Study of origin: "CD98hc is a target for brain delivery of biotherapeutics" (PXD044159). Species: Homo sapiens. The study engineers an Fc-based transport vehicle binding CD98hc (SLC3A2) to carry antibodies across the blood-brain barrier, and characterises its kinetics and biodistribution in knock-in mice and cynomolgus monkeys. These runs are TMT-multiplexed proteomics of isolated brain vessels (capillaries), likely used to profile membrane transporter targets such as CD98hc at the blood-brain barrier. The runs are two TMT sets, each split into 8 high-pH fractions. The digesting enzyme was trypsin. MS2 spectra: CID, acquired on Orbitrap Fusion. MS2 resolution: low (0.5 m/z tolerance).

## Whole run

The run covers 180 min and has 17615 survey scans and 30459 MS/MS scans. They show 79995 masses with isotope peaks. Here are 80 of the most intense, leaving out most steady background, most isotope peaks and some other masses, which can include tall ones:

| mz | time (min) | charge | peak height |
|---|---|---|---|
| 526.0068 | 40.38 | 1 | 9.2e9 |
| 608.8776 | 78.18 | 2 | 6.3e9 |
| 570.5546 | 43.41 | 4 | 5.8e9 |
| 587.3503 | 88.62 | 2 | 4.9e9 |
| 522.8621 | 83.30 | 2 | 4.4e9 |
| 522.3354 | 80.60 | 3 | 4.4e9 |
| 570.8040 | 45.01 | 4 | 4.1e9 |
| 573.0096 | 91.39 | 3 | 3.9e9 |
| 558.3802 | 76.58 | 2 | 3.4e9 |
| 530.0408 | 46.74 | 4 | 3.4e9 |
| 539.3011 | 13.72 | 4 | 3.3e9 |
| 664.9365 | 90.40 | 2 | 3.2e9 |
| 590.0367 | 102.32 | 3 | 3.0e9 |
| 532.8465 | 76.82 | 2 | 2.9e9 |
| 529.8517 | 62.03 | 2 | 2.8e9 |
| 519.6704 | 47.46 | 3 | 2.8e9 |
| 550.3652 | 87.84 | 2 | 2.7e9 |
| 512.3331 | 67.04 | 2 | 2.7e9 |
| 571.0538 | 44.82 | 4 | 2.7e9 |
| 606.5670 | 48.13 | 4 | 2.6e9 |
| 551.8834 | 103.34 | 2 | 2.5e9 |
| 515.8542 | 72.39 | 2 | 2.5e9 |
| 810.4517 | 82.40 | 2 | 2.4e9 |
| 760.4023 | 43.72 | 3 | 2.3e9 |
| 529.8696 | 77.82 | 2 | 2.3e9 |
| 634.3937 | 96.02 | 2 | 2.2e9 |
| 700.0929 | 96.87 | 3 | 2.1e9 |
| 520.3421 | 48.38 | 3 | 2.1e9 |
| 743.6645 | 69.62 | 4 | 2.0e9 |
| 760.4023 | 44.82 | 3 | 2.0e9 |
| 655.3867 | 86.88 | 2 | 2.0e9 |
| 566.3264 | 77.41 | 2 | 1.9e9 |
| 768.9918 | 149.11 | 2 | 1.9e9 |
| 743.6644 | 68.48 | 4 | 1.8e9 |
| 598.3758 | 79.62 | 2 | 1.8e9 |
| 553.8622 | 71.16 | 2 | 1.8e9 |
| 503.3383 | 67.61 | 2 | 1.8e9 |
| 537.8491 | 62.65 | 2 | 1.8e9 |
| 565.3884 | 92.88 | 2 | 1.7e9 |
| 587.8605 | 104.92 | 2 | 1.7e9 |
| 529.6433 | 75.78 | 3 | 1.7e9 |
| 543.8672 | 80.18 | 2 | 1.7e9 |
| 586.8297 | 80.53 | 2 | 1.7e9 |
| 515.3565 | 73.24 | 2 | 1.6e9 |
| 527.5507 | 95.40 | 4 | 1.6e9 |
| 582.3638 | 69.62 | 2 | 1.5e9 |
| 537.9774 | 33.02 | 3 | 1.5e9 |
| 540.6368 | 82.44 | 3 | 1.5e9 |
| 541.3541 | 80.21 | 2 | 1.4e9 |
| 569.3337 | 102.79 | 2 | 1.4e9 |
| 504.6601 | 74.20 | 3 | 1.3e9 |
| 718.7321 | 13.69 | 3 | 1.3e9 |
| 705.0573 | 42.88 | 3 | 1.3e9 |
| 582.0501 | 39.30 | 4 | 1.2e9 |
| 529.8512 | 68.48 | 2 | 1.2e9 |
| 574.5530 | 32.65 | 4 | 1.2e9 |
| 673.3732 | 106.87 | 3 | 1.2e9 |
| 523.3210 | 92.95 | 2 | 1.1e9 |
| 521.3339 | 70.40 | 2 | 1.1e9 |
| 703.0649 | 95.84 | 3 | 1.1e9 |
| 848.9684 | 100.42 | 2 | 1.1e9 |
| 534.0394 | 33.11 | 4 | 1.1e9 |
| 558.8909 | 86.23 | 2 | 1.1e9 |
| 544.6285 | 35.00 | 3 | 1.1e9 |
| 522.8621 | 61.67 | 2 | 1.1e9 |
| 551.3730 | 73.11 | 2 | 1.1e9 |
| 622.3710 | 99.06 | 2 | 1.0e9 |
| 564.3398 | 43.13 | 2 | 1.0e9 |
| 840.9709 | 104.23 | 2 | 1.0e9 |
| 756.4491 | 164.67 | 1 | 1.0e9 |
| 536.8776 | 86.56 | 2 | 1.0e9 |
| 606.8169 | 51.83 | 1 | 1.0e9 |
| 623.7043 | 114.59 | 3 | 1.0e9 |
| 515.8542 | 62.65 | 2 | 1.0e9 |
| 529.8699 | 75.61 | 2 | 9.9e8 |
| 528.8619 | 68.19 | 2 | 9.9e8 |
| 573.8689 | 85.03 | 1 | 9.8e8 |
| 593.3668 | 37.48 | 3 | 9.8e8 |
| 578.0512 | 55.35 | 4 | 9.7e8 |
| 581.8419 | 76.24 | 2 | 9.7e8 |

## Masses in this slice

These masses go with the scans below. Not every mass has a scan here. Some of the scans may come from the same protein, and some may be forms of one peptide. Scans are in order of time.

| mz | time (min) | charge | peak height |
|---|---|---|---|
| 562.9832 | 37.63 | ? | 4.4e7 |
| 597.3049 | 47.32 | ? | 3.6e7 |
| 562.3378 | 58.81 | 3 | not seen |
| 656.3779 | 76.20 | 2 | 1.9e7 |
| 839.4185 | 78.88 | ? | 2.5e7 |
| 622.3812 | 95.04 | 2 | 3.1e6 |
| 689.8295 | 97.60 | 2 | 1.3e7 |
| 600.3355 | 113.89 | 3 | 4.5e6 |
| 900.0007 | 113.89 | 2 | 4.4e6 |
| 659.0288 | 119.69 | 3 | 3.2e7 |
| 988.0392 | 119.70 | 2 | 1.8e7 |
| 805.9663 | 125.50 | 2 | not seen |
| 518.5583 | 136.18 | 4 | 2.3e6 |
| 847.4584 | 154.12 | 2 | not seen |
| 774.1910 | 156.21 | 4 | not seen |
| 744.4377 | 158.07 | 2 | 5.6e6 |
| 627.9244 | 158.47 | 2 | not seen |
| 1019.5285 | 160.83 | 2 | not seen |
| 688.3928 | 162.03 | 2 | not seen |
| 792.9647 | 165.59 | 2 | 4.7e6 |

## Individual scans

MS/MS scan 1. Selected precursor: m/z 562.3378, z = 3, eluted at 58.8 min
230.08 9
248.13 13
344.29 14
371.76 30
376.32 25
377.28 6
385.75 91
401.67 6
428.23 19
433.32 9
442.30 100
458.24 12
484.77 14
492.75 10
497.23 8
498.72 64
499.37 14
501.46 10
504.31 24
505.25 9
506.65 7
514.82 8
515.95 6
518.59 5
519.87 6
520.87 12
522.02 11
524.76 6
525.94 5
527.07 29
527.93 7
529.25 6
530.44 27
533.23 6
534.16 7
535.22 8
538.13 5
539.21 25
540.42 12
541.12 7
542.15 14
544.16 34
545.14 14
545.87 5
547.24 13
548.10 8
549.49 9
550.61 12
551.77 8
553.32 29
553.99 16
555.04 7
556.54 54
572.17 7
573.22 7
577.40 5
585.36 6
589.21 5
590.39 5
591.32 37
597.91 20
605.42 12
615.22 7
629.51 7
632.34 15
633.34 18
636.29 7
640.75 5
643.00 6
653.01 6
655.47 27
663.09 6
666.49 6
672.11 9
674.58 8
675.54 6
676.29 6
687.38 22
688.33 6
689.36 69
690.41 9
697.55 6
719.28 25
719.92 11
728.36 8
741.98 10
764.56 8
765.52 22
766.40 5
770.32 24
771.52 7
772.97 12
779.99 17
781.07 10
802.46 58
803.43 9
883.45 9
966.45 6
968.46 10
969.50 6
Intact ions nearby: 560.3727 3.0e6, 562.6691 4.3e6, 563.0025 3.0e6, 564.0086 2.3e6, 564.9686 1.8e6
Likeliest peptide: (+229.16)-FQQHILGQQK(+229.16) (99%)
Explained peaks:
- y(1), 376.32
- b(4)++, 385.75
- y(5)++, 401.67
- b(5)-H2O++, 433.32
- b(5)++, 442.30
- y(6)++, 458.24
- b(6)++, 498.72
- y(2), 504.31
- p-H2O+++, 556.54
- b(8)++ or y(8)++, 591.32
- a(3), 605.42
- y(3), 632.34
- b(3), 633.34
- y(4), 689.36
- y(4) M+1, 690.41
- b(4), 770.32
- b(4) M+1, 771.52
- y(5), 802.46
- y(5) M+1, 803.43
- b(5), 883.45

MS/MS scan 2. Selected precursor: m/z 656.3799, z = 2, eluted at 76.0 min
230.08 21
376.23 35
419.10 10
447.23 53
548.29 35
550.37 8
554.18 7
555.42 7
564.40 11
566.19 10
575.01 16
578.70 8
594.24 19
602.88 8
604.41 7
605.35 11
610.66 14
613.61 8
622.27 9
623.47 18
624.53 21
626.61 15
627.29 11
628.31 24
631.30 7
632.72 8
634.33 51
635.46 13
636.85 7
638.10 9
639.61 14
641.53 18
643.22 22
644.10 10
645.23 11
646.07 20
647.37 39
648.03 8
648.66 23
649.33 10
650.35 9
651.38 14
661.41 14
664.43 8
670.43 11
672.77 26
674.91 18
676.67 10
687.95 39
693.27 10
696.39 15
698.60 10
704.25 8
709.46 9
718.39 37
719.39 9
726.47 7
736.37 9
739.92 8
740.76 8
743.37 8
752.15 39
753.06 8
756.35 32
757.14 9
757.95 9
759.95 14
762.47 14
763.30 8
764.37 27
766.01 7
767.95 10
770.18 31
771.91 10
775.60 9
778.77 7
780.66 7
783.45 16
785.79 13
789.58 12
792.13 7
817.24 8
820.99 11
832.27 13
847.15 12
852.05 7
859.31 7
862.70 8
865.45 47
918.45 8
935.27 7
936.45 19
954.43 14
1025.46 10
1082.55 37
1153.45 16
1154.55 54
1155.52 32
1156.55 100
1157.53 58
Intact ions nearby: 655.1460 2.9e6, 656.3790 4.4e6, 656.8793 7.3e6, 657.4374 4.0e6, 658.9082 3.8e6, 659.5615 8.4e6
Likeliest peptide: (+229.16)-GC(+57.02)FGLTAK(+229.16) (99%)
Explained peaks:
- y(1), 376.23
- a(2), 419.10
- y(2) or b(2), 447.23
- y(3), 548.29
- a(3), 566.19
- b(3), 594.24
- p-H2O++, 647.37
- b(4), 651.38
- y(4), 661.41
- y(5), 718.39
- y(5) M+1, 719.39
- a(5), 736.37
- b(5), 764.37
- y(6), 865.45
- b(7)-H2O, 918.45
- b(7), 936.45
- y(7), 1025.46

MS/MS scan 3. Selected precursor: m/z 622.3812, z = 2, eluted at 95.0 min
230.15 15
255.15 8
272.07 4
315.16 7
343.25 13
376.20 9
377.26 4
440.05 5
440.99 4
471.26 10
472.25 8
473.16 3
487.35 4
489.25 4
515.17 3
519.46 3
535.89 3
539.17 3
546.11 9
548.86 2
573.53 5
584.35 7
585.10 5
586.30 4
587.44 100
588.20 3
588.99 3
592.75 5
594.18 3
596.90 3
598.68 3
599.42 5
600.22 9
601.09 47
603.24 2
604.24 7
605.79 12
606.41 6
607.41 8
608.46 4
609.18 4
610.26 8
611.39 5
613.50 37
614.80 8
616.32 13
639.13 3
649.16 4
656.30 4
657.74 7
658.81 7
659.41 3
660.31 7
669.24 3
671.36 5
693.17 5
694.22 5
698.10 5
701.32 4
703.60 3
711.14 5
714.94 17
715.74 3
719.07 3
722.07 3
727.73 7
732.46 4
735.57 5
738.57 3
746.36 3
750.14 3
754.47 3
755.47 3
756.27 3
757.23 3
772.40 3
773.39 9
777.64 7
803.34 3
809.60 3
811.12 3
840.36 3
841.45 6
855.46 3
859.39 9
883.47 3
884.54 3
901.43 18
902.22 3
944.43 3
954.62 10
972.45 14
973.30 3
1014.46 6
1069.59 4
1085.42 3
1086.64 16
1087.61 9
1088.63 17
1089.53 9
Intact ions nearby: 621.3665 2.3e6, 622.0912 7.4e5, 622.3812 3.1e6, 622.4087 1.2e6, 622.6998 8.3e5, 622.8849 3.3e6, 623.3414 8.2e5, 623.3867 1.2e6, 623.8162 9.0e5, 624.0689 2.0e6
Likeliest peptide: (+229.16)-LQISTSLPR (99%)
Explained peaks:
- y(2)-NH3, 255.15
- y(2), 272.07
- a(1), 315.16
- b(1), 343.25
- b(2), 471.26
- b(3), 584.35
- p-H2O++, 613.50
- y(6), 660.31
- b(4), 671.36
- b(5)-H2O, 754.47
- b(5), 772.40
- y(7), 773.39
- b(6)-H2O, 841.45
- b(6), 859.39
- y(8)-H2O, 883.47
- y(8), 901.43
- b(7), 972.45
- b(7) M+1, 973.30
- b(8), 1069.59

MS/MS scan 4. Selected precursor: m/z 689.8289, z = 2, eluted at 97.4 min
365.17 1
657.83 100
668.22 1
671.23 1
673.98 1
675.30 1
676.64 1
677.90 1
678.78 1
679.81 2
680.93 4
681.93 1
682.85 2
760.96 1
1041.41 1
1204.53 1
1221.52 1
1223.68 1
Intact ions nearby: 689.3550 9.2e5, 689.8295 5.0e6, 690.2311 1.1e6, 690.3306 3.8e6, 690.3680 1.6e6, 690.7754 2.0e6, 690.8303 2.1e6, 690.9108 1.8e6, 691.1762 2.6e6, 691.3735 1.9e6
Likeliest peptide: not identified

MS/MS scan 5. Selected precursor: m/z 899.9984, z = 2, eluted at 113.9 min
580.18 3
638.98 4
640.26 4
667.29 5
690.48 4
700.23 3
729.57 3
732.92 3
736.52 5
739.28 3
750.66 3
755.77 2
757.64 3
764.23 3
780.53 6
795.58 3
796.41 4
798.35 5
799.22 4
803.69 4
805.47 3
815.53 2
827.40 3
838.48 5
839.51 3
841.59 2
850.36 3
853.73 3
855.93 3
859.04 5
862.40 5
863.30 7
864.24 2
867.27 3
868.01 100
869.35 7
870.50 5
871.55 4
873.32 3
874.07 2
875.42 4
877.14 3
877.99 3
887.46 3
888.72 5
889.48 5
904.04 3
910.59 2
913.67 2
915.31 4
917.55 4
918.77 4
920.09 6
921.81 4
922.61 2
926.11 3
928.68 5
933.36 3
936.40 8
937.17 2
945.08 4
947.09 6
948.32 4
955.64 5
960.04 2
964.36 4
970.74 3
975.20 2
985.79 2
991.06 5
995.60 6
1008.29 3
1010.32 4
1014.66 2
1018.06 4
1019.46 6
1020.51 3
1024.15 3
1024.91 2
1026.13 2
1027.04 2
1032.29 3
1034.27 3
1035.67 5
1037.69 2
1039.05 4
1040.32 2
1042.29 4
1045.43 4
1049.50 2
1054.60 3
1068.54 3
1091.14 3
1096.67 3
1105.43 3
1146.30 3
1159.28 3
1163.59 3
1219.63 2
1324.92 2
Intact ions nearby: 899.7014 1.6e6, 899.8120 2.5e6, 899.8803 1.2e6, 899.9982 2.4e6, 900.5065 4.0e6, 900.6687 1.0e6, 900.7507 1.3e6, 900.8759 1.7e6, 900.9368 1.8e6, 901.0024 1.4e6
Likeliest peptide: (+229.16)-C(+57.02)M(+15.99)VQVGVISGFK(+229.16) (90%)
Explained peaks:
- y(3), 580.18
- y(4), 667.29
- b(4), 764.23
- y(5), 780.53
- b(5), 863.30
- b(5) M+1, 864.24
- b(7), 1019.46
- b(7) M+1, 1020.51
- y(9), 1163.59
- b(9), 1219.63

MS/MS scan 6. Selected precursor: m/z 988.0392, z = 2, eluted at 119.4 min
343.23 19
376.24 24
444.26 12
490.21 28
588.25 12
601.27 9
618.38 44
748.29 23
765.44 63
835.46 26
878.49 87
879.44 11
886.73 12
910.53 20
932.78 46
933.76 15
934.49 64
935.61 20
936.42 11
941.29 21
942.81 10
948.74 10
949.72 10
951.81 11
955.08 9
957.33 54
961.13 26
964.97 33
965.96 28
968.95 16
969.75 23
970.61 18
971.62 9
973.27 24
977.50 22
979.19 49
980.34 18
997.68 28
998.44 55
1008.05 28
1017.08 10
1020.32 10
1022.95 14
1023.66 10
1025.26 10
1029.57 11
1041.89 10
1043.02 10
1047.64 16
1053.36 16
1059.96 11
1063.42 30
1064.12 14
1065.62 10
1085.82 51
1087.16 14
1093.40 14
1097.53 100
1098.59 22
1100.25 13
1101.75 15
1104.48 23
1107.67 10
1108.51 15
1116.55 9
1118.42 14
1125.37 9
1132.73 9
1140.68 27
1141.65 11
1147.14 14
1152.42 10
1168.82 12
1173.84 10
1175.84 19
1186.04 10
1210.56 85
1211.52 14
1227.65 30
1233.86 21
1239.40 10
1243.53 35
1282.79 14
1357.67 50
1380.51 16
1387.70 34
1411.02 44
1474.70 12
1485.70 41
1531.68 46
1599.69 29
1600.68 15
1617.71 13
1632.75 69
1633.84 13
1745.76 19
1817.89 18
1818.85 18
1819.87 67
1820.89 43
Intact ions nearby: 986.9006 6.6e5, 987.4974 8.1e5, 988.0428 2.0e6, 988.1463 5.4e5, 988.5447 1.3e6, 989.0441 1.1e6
Likeliest peptide: (+229.16)-LTGSC(+57.02)SYVLFQNK(+229.16) (99%)
Explained peaks:
- b(1), 343.23
- y(1), 376.24
- b(2), 444.26
- y(2), 490.21
- b(4), 588.25
- y(3)-NH3, 601.27
- y(3), 618.38
- b(5), 748.29
- y(4), 765.44
- b(6), 835.46
- y(5), 878.49
- y(5) M+1, 879.44
- y(6), 977.50
- p-H2O++, 979.19
- b(7), 998.44
- b(8), 1097.53
- b(8) M+1, 1098.59
- y(7), 1140.68
- y(7) M+1, 1141.65
- b(9), 1210.56
- b(9) M+1, 1211.52
- y(8), 1227.65
- b(10), 1357.67
- y(9), 1387.70
- y(10), 1474.70
- b(11), 1485.70
- y(11), 1531.68
- b(12), 1599.69
- b(12) M+1, 1600.68
- y(12), 1632.75
- y(12) M+1, 1633.84

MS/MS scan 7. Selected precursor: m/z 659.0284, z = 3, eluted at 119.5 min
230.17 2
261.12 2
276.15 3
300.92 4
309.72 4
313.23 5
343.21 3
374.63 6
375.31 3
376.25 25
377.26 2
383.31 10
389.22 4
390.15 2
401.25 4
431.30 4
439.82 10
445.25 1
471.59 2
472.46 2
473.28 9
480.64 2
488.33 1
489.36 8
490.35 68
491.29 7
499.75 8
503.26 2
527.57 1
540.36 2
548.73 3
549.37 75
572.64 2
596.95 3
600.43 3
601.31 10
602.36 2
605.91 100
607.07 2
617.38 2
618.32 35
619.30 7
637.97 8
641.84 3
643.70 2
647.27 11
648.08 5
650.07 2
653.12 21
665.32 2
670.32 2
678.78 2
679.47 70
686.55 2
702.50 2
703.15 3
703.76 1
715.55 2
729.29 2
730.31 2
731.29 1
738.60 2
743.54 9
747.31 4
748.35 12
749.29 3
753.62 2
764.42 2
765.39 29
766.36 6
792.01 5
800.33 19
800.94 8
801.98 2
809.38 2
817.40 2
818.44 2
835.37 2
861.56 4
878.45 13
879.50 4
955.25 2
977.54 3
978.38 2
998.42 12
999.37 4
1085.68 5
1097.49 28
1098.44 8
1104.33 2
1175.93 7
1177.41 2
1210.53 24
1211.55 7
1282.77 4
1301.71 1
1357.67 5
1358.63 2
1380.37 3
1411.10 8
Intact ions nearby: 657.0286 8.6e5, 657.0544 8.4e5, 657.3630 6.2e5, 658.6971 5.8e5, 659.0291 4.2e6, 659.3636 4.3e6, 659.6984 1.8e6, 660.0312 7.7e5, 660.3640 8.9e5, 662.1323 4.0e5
The same neutral mass as scan 6, in a different charge state and at about the same time. Recurring here: scan 6's b(9), b(10), y(1), y(2), y(3), y(4), y(5) and y(6).
Likeliest peptide: (+229.16)-LTGSC(+57.02)SYVLFQNK(+229.16) (99%)
Explained peaks:
- y(3)++, 309.72
- b(1), 343.21
- y(1), 376.25
- y(1) M+1, 377.26
- y(4)++, 383.31
- y(5)++, 439.82
- a(3) or y(2)-NH3, 473.28
- y(6)++, 489.36
- y(2), 490.35
- y(2) M+1, 491.29
- b(7)++, 499.75
- b(8)-H2O++, 540.36
- b(8)++, 549.37
- y(3)-NH3, 601.31
- y(3)-NH3 M+1, 602.36
- b(9)++, 605.91
- y(3), 618.32
- y(3) M+1, 619.30
- p-H2O+++, 653.12
- b(10)-H2O++, 670.32
- b(10)++, 679.47
- b(5)-H2O, 730.31
- b(11)++, 743.54
- b(5), 748.35
- b(5) M+1, 749.29
- y(4), 765.39
- b(12)++, 800.33
- b(6), 835.37
- y(5), 878.45
- y(5) M+1, 879.50
- y(6), 977.54
- y(6) M+1, 978.38
- b(7), 998.42
- b(7) M+1, 999.37
- b(8), 1097.49
- b(8) M+1, 1098.44
- b(9), 1210.53
- b(9) M+1, 1211.55
- b(10), 1357.67
- b(10) M+1, 1358.63

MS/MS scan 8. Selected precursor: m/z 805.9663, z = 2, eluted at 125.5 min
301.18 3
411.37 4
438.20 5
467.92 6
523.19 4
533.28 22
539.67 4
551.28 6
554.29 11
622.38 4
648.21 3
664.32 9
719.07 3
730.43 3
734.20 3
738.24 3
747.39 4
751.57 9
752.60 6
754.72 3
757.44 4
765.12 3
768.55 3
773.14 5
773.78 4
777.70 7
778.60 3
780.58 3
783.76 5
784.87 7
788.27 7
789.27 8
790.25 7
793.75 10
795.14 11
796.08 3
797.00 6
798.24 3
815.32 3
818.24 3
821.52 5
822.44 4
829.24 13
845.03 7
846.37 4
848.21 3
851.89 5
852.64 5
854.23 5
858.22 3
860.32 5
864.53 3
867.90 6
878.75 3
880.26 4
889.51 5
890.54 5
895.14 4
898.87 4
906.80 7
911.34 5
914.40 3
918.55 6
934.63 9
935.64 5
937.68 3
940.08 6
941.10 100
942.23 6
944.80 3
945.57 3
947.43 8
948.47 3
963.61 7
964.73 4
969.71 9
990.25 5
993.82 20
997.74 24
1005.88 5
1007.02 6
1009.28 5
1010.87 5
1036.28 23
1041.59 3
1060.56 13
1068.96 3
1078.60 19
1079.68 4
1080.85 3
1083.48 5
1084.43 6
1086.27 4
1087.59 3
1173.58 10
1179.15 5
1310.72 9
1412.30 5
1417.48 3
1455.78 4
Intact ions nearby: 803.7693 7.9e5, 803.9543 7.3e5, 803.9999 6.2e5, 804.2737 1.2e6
Likeliest peptide: (+229.16)-AHLLSLVDVMQR (99%)
Explained peaks:
- b(1), 301.18
- b(2), 438.20
- y(4) or b(3)-H2O, 533.28
- b(3), 551.28
- y(5), 648.21
- b(4), 664.32
- y(6), 747.39
- b(5), 751.57
- b(6), 864.53
- y(8), 947.43
- y(8) M+1, 948.47
- b(7), 963.61
- b(7) M+1, 964.73
- y(9), 1060.56
- b(8), 1078.60
- b(8) M+1, 1079.68
- y(10), 1173.58
- y(11), 1310.72

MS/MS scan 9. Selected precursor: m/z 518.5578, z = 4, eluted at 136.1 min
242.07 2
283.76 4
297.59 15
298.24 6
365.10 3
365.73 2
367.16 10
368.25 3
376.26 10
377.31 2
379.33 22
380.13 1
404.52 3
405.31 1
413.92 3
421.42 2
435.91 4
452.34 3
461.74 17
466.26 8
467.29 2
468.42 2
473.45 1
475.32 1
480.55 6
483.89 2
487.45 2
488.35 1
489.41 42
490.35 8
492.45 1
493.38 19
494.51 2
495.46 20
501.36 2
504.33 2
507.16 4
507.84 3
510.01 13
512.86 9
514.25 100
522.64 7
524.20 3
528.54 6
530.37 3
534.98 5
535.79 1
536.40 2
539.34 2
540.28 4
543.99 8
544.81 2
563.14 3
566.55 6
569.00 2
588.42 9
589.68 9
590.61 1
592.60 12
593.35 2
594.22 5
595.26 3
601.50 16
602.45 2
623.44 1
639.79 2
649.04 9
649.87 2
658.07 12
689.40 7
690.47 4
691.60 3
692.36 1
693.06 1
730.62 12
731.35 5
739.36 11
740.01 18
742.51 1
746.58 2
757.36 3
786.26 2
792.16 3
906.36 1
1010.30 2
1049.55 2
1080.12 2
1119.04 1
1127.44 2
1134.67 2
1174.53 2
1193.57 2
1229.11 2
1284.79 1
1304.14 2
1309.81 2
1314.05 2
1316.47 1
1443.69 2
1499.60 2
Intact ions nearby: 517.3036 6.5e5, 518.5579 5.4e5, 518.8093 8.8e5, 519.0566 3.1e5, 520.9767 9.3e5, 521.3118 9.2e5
Likeliest peptide: (+229.16)-HVQYLDFLHTVIK(+229.16) (99%)
Explained peaks:
- b(3)++, 297.59
- b(1), 367.16
- b(1) M+1, 368.25
- y(1), 376.26
- y(1) M+1, 377.31
- b(4)++, 379.33
- y(5)++, 413.92
- b(5)++, 435.91
- b(2), 466.26
- b(2) M+1, 467.29
- y(2), 489.41
- y(2) M+1, 490.35
- b(6)++, 493.38
- b(10)+++, 495.46
- p-H2O++++, 514.25
- y(7)++, 543.99
- y(3), 588.42
- b(3), 594.22
- y(8)++, 601.50
- y(9)-H2O++, 649.04
- y(9)++, 658.07
- y(4), 689.40
- y(4) M+1, 690.47
- y(10)-H2O++, 730.62
- b(4)-H2O or y(10)++, 739.36
- b(4), 757.36
- b(11)++, 792.16

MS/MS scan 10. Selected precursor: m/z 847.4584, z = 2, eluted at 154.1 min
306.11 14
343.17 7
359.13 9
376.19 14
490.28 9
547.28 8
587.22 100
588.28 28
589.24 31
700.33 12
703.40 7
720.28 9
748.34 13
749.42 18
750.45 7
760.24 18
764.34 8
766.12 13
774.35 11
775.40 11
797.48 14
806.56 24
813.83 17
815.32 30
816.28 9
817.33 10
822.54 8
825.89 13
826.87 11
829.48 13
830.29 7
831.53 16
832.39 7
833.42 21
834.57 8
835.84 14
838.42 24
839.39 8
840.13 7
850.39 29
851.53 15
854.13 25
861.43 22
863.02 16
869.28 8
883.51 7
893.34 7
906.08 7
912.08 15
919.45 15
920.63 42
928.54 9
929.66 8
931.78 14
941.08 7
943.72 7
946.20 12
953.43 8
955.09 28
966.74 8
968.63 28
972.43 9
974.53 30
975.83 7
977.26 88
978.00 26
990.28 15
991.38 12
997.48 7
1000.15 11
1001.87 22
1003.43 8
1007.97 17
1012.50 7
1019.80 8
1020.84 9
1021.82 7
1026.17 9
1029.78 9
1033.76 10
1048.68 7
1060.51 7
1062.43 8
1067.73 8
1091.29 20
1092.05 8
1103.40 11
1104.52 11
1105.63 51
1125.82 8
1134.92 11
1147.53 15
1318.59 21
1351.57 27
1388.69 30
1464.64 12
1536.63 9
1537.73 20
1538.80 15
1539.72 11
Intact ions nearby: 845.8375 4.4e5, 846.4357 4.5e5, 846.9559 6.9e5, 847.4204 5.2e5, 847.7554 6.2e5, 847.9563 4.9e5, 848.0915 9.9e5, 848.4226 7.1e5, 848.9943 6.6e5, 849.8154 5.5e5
Likeliest peptide: (+229.16)-LGFSNIIMPGEMR (90%)
Explained peaks:
- y(2), 306.11
- b(1), 343.17
- b(3), 547.28
- y(5), 589.24
- y(6), 720.28
- b(5), 748.34
- y(7)-H2O, 815.32
- y(7)-H2O M+1, 816.28
- y(7), 833.42
- y(7) M+1, 834.57
- p-H2O++, 838.42
- b(6), 861.43
- b(7), 974.53
- y(9), 1060.51
- b(8), 1105.63
- y(10), 1147.53
- y(12), 1351.57
- b(11), 1388.69

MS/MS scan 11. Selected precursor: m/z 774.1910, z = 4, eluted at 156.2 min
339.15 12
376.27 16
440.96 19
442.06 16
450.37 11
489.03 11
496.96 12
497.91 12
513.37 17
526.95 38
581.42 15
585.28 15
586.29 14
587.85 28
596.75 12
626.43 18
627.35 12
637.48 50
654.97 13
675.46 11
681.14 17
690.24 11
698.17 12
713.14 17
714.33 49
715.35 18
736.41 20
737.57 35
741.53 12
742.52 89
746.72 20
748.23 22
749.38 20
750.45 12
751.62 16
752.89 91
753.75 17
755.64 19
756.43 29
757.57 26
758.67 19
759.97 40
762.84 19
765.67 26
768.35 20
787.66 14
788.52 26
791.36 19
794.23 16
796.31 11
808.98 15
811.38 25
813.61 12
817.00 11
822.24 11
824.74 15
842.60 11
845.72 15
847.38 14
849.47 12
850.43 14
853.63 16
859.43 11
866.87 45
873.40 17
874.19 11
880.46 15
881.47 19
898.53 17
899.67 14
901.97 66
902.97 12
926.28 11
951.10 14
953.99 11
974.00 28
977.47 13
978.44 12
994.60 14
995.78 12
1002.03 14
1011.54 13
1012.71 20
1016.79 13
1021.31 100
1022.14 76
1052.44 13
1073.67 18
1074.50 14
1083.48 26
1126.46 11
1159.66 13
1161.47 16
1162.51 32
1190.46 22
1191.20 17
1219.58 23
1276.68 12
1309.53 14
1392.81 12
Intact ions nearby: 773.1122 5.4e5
Likeliest peptide: (+229.16)-ENYLTAGLTVGQVRPLVPLQPVTQNR with an M+1 precursor (85%); (+229.16)-ENYLTAGLTVGQ(+0.98)VRPLVPLQPVTQNR (15%)
The 1 Da shift has two readings: isotope or deamidation.
Explained peaks under the best match:
- y(9)++, 526.95
- y(6), 714.33
- y(6) M+1, 715.35
- b(13)++, 788.52
- y(14)++, 808.98
- y(7), 842.60
- b(5), 850.43
- b(14)++, 866.87
- y(16)++, 901.97
- y(17)++, 951.10
- b(17)++, 1021.31
- y(9), 1052.44
- b(19)++, 1126.46
- b(20)++, 1190.46

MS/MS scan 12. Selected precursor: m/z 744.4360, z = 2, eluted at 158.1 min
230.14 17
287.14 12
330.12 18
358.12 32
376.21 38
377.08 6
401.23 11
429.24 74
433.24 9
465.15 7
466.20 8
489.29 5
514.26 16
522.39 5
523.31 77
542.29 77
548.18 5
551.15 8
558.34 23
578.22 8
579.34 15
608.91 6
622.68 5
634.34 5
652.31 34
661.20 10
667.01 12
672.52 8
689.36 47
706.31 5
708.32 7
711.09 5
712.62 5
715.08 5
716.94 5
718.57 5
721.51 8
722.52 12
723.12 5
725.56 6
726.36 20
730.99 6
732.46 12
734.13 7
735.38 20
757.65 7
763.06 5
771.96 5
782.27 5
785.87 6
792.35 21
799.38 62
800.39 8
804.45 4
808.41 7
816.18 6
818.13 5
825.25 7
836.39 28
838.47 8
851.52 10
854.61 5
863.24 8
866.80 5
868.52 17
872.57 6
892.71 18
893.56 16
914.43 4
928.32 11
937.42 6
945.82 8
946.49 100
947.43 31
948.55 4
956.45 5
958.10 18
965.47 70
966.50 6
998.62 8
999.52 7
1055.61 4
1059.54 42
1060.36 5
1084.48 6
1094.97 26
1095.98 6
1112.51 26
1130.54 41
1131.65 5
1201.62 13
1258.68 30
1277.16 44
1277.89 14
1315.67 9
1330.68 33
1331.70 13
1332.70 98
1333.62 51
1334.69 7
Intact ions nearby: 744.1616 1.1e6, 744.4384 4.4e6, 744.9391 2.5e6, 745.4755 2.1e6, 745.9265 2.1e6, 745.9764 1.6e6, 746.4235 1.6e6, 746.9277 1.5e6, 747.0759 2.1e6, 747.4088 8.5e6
Likeliest peptide: (+229.16)-GAAIFFEFK(+229.16) (99%)
Explained peaks:
- b(1), 287.14
- a(2), 330.12
- b(2), 358.12
- y(1), 376.21
- y(1) M+1, 377.08
- a(3), 401.23
- b(3), 429.24
- a(4), 514.26
- y(2), 523.31
- b(4), 542.29
- y(3)-H2O, 634.34
- y(3), 652.31
- b(5), 689.36
- p-H2O++, 735.38
- y(4)-NH3, 782.27
- y(4), 799.38
- y(4) M+1, 800.39
- a(6), 808.41
- b(6), 836.39
- y(5), 946.49
- y(5) M+1, 947.43
- b(7), 965.47
- b(7) M+1, 966.50
- y(6), 1059.54
- y(6) M+1, 1060.36
- b(8), 1112.51
- y(7), 1130.54
- y(7) M+1, 1131.65
- y(8), 1201.62

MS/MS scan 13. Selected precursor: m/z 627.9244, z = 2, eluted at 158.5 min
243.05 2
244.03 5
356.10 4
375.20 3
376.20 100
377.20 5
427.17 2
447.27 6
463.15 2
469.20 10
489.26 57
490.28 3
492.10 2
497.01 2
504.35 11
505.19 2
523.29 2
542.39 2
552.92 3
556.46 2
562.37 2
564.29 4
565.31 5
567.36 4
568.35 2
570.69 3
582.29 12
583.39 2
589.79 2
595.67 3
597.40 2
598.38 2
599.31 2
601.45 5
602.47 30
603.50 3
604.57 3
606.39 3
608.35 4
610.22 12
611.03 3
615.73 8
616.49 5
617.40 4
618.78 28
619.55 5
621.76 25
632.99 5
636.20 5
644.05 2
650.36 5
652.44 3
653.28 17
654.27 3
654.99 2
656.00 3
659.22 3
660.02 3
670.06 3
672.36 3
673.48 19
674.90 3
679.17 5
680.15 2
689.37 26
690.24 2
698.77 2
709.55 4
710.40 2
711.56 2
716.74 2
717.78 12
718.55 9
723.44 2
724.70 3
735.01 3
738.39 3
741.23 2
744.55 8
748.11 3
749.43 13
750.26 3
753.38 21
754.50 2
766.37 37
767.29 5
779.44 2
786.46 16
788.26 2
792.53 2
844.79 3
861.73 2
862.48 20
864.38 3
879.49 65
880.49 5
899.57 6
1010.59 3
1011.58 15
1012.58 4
Likeliest peptide: NQLLLALLK(+229.16) (99%)
Explained peaks:
- b(2), 243.05
- b(3), 356.10
- y(1), 376.20
- y(1) M+1, 377.20
- b(4), 469.20
- y(2), 489.26
- y(2) M+1, 490.28
- b(5)-H2O, 564.29
- b(5)-NH3, 565.31
- b(5), 582.29
- b(5) M+1, 583.39
- y(3), 602.47
- y(3) M+1, 603.50
- p-H2O++, 618.78
- b(6), 653.28
- b(6) M+1, 654.27
- y(4), 673.48
- b(7)-NH3, 749.43
- b(7)-NH3 M+1, 750.26
- b(7), 766.37
- b(7) M+1, 767.29
- y(5), 786.46
- b(8)-NH3, 862.48
- b(8), 879.49
- b(8) M+1, 880.49
- y(6), 899.57

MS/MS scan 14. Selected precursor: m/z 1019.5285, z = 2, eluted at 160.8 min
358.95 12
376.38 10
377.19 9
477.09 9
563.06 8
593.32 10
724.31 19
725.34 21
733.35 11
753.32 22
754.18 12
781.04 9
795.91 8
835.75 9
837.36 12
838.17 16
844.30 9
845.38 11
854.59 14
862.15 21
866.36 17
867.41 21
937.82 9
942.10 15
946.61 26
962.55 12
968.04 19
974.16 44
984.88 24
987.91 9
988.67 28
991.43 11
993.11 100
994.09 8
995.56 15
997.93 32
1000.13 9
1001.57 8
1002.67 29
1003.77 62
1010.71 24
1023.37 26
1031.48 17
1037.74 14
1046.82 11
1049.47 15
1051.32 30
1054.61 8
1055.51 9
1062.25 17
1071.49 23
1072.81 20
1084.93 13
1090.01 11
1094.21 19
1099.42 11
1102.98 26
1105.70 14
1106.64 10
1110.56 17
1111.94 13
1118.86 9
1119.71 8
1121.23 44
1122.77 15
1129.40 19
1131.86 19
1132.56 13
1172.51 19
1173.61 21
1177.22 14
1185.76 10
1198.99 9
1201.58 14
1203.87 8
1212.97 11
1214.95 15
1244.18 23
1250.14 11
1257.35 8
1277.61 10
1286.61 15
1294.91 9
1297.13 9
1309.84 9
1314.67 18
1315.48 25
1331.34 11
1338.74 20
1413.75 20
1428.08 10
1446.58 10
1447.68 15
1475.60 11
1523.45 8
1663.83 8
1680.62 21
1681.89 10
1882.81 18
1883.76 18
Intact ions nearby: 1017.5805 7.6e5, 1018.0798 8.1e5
Likeliest peptide: (+229.16)-ESFC(+57.02)ITSFLC(+57.02)STK(+229.16) (90%)
Explained peaks:
- y(1), 376.38
- b(3), 593.32
- y(4), 724.31
- a(4), 725.34
- b(4), 753.32
- b(4) M+1, 754.18
- y(5), 837.36
- b(5), 866.36
- p-H2O++, 1010.71
- y(7), 1071.49
- y(8), 1172.51
- b(8), 1201.58
- b(9), 1314.67

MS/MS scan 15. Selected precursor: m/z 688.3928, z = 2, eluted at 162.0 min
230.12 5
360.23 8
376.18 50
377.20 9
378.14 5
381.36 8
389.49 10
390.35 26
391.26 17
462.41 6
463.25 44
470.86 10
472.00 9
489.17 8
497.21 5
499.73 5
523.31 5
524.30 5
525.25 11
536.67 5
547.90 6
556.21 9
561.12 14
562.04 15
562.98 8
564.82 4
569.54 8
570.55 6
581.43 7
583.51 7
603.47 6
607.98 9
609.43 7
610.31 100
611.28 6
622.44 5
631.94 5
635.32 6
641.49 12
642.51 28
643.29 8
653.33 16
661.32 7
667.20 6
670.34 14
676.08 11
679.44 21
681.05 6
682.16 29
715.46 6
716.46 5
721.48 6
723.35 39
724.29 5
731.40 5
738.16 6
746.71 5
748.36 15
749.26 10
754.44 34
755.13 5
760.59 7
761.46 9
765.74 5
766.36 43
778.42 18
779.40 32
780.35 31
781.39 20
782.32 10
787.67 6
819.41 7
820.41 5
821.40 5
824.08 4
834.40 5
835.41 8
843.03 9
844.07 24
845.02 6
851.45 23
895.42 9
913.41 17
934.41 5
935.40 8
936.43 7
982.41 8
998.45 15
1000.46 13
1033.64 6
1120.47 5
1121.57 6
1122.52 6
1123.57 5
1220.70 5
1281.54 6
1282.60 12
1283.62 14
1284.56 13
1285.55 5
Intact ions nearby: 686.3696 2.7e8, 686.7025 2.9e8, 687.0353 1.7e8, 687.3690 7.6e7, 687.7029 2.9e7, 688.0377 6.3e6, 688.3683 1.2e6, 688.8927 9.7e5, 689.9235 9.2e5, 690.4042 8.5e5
Likeliest peptide: YTLFQIFSK(+229.16) (99%)
Explained peaks:
- b(3)-H2O, 360.23
- y(1), 376.18
- y(1) M+1, 377.20
- b(3), 378.14
- y(2), 463.25
- a(4), 497.21
- y(6)++, 499.73
- b(4), 525.25
- y(7)++, 556.21
- y(3), 610.31
- y(3) M+1, 611.28
- b(5)-H2O, 635.32
- b(5), 653.33
- p-H2O++, 679.44
- y(4), 723.35
- y(4) M+1, 724.29
- b(6)-H2O, 748.36
- b(6), 766.36
- y(5)-NH3, 834.40
- y(5), 851.45
- b(7)-H2O, 895.42
- b(7), 913.41
- b(8)-H2O, 982.41
- y(6), 998.45
- b(8), 1000.46

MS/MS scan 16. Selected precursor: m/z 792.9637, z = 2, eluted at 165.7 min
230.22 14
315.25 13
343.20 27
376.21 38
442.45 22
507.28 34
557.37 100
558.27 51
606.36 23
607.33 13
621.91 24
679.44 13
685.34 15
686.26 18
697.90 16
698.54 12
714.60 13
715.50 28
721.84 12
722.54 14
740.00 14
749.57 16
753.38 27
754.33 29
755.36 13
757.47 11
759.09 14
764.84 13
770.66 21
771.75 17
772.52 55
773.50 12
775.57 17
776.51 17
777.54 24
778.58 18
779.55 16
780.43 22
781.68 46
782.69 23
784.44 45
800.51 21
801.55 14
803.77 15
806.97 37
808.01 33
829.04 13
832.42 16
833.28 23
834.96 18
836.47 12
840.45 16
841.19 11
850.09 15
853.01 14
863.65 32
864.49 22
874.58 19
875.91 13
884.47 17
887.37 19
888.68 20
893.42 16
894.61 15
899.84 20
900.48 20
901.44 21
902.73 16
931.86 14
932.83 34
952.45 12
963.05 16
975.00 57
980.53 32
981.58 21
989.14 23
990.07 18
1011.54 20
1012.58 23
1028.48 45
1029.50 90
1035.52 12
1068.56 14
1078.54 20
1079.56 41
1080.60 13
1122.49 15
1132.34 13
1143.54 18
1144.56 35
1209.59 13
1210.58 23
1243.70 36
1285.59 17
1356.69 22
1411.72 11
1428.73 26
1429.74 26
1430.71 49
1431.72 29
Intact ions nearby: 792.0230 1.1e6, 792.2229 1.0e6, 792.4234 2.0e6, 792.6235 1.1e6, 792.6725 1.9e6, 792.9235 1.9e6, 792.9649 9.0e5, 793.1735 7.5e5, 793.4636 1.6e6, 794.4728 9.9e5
Likeliest peptide: (+229.16)-LVDQFFVMK(+229.16) (99%)
Explained peaks:
- a(1), 315.25
- b(1), 343.20
- y(1), 376.21
- y(2), 507.28
- b(3), 557.37
- y(3), 606.36
- y(8)++, 621.91
- b(4), 685.34
- y(4), 753.38
- b(5), 832.42
- y(5), 900.48
- y(6)-NH3, 1011.54
- y(6), 1028.48
- b(7), 1078.54
- y(7), 1143.54
- b(8), 1209.59

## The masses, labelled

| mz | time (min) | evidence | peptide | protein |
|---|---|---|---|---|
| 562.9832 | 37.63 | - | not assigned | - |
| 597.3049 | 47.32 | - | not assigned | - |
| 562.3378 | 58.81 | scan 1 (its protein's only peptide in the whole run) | (+229.16)-FQQHILGQQK(+229.16) | TAOK2 (rests on one peptide) |
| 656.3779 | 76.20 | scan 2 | (+229.16)-GC(+57.02)FGLTAK(+229.16) | PREX1 |
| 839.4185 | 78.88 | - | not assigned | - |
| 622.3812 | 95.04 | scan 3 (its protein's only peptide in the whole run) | (+229.16)-LQISTSLPR | TRAPPC9 (rests on one peptide) |
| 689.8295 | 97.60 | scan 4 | not assigned | - |
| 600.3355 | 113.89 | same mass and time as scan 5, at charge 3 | (+229.16)-C(+57.02)M(+15.99)VQVGVISGFK(+229.16) | VWF |
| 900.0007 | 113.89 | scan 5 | (+229.16)-C(+57.02)M(+15.99)VQVGVISGFK(+229.16) | VWF |
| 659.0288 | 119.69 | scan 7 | (+229.16)-LTGSC(+57.02)SYVLFQNK(+229.16) | VWF |
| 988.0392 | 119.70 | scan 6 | (+229.16)-LTGSC(+57.02)SYVLFQNK(+229.16) | VWF |
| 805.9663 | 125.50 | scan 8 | (+229.16)-AHLLSLVDVMQR | VWF |
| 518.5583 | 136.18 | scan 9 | (+229.16)-HVQYLDFLHTVIK(+229.16) | ITPR3 |
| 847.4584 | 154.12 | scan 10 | (+229.16)-LGFSNIIMPGEMR | DOCK4 |
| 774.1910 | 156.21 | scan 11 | (+229.16)-ENYLTAGLTVGQVRPLVPLQPVTQNR with an M+1 precursor | PKP2 (or a close relative) |
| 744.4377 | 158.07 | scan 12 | (+229.16)-GAAIFFEFK(+229.16) | AIDA |
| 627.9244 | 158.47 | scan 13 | NQLLLALLK(+229.16) | PREX1 |
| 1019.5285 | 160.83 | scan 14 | (+229.16)-ESFC(+57.02)ITSFLC(+57.02)STK(+229.16) | DOCK4 |
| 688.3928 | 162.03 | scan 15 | YTLFQIFSK(+229.16) | VWF |
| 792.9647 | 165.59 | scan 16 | (+229.16)-LVDQFFVMK(+229.16) | DOCK4 |

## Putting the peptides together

- Scans 2 and 13: 2 peptides of Phosphatidylinositol 3,4,5-trisphosphate-dependent Rac exchanger 1 protein (PREX1, Q8TCU6). These scans cover residues 878-885 and 1305-1313 of its 1659 residues.
- Scans 5, 6, 7, 8 and 15: 4 peptides of von Willebrand factor (VWF, P04275). These scans cover residues 1363-1371, 1752-1763, 1968-1980 and 2605-2616 of its 2813 residues.
- Scans 10, 14 and 16: 3 peptides of Dedicator of cytokinesis protein 4 (DOCK4, Q8N1I0). These scans cover residues 389-401, 565-577 and 1576-1584 of its 1966 residues.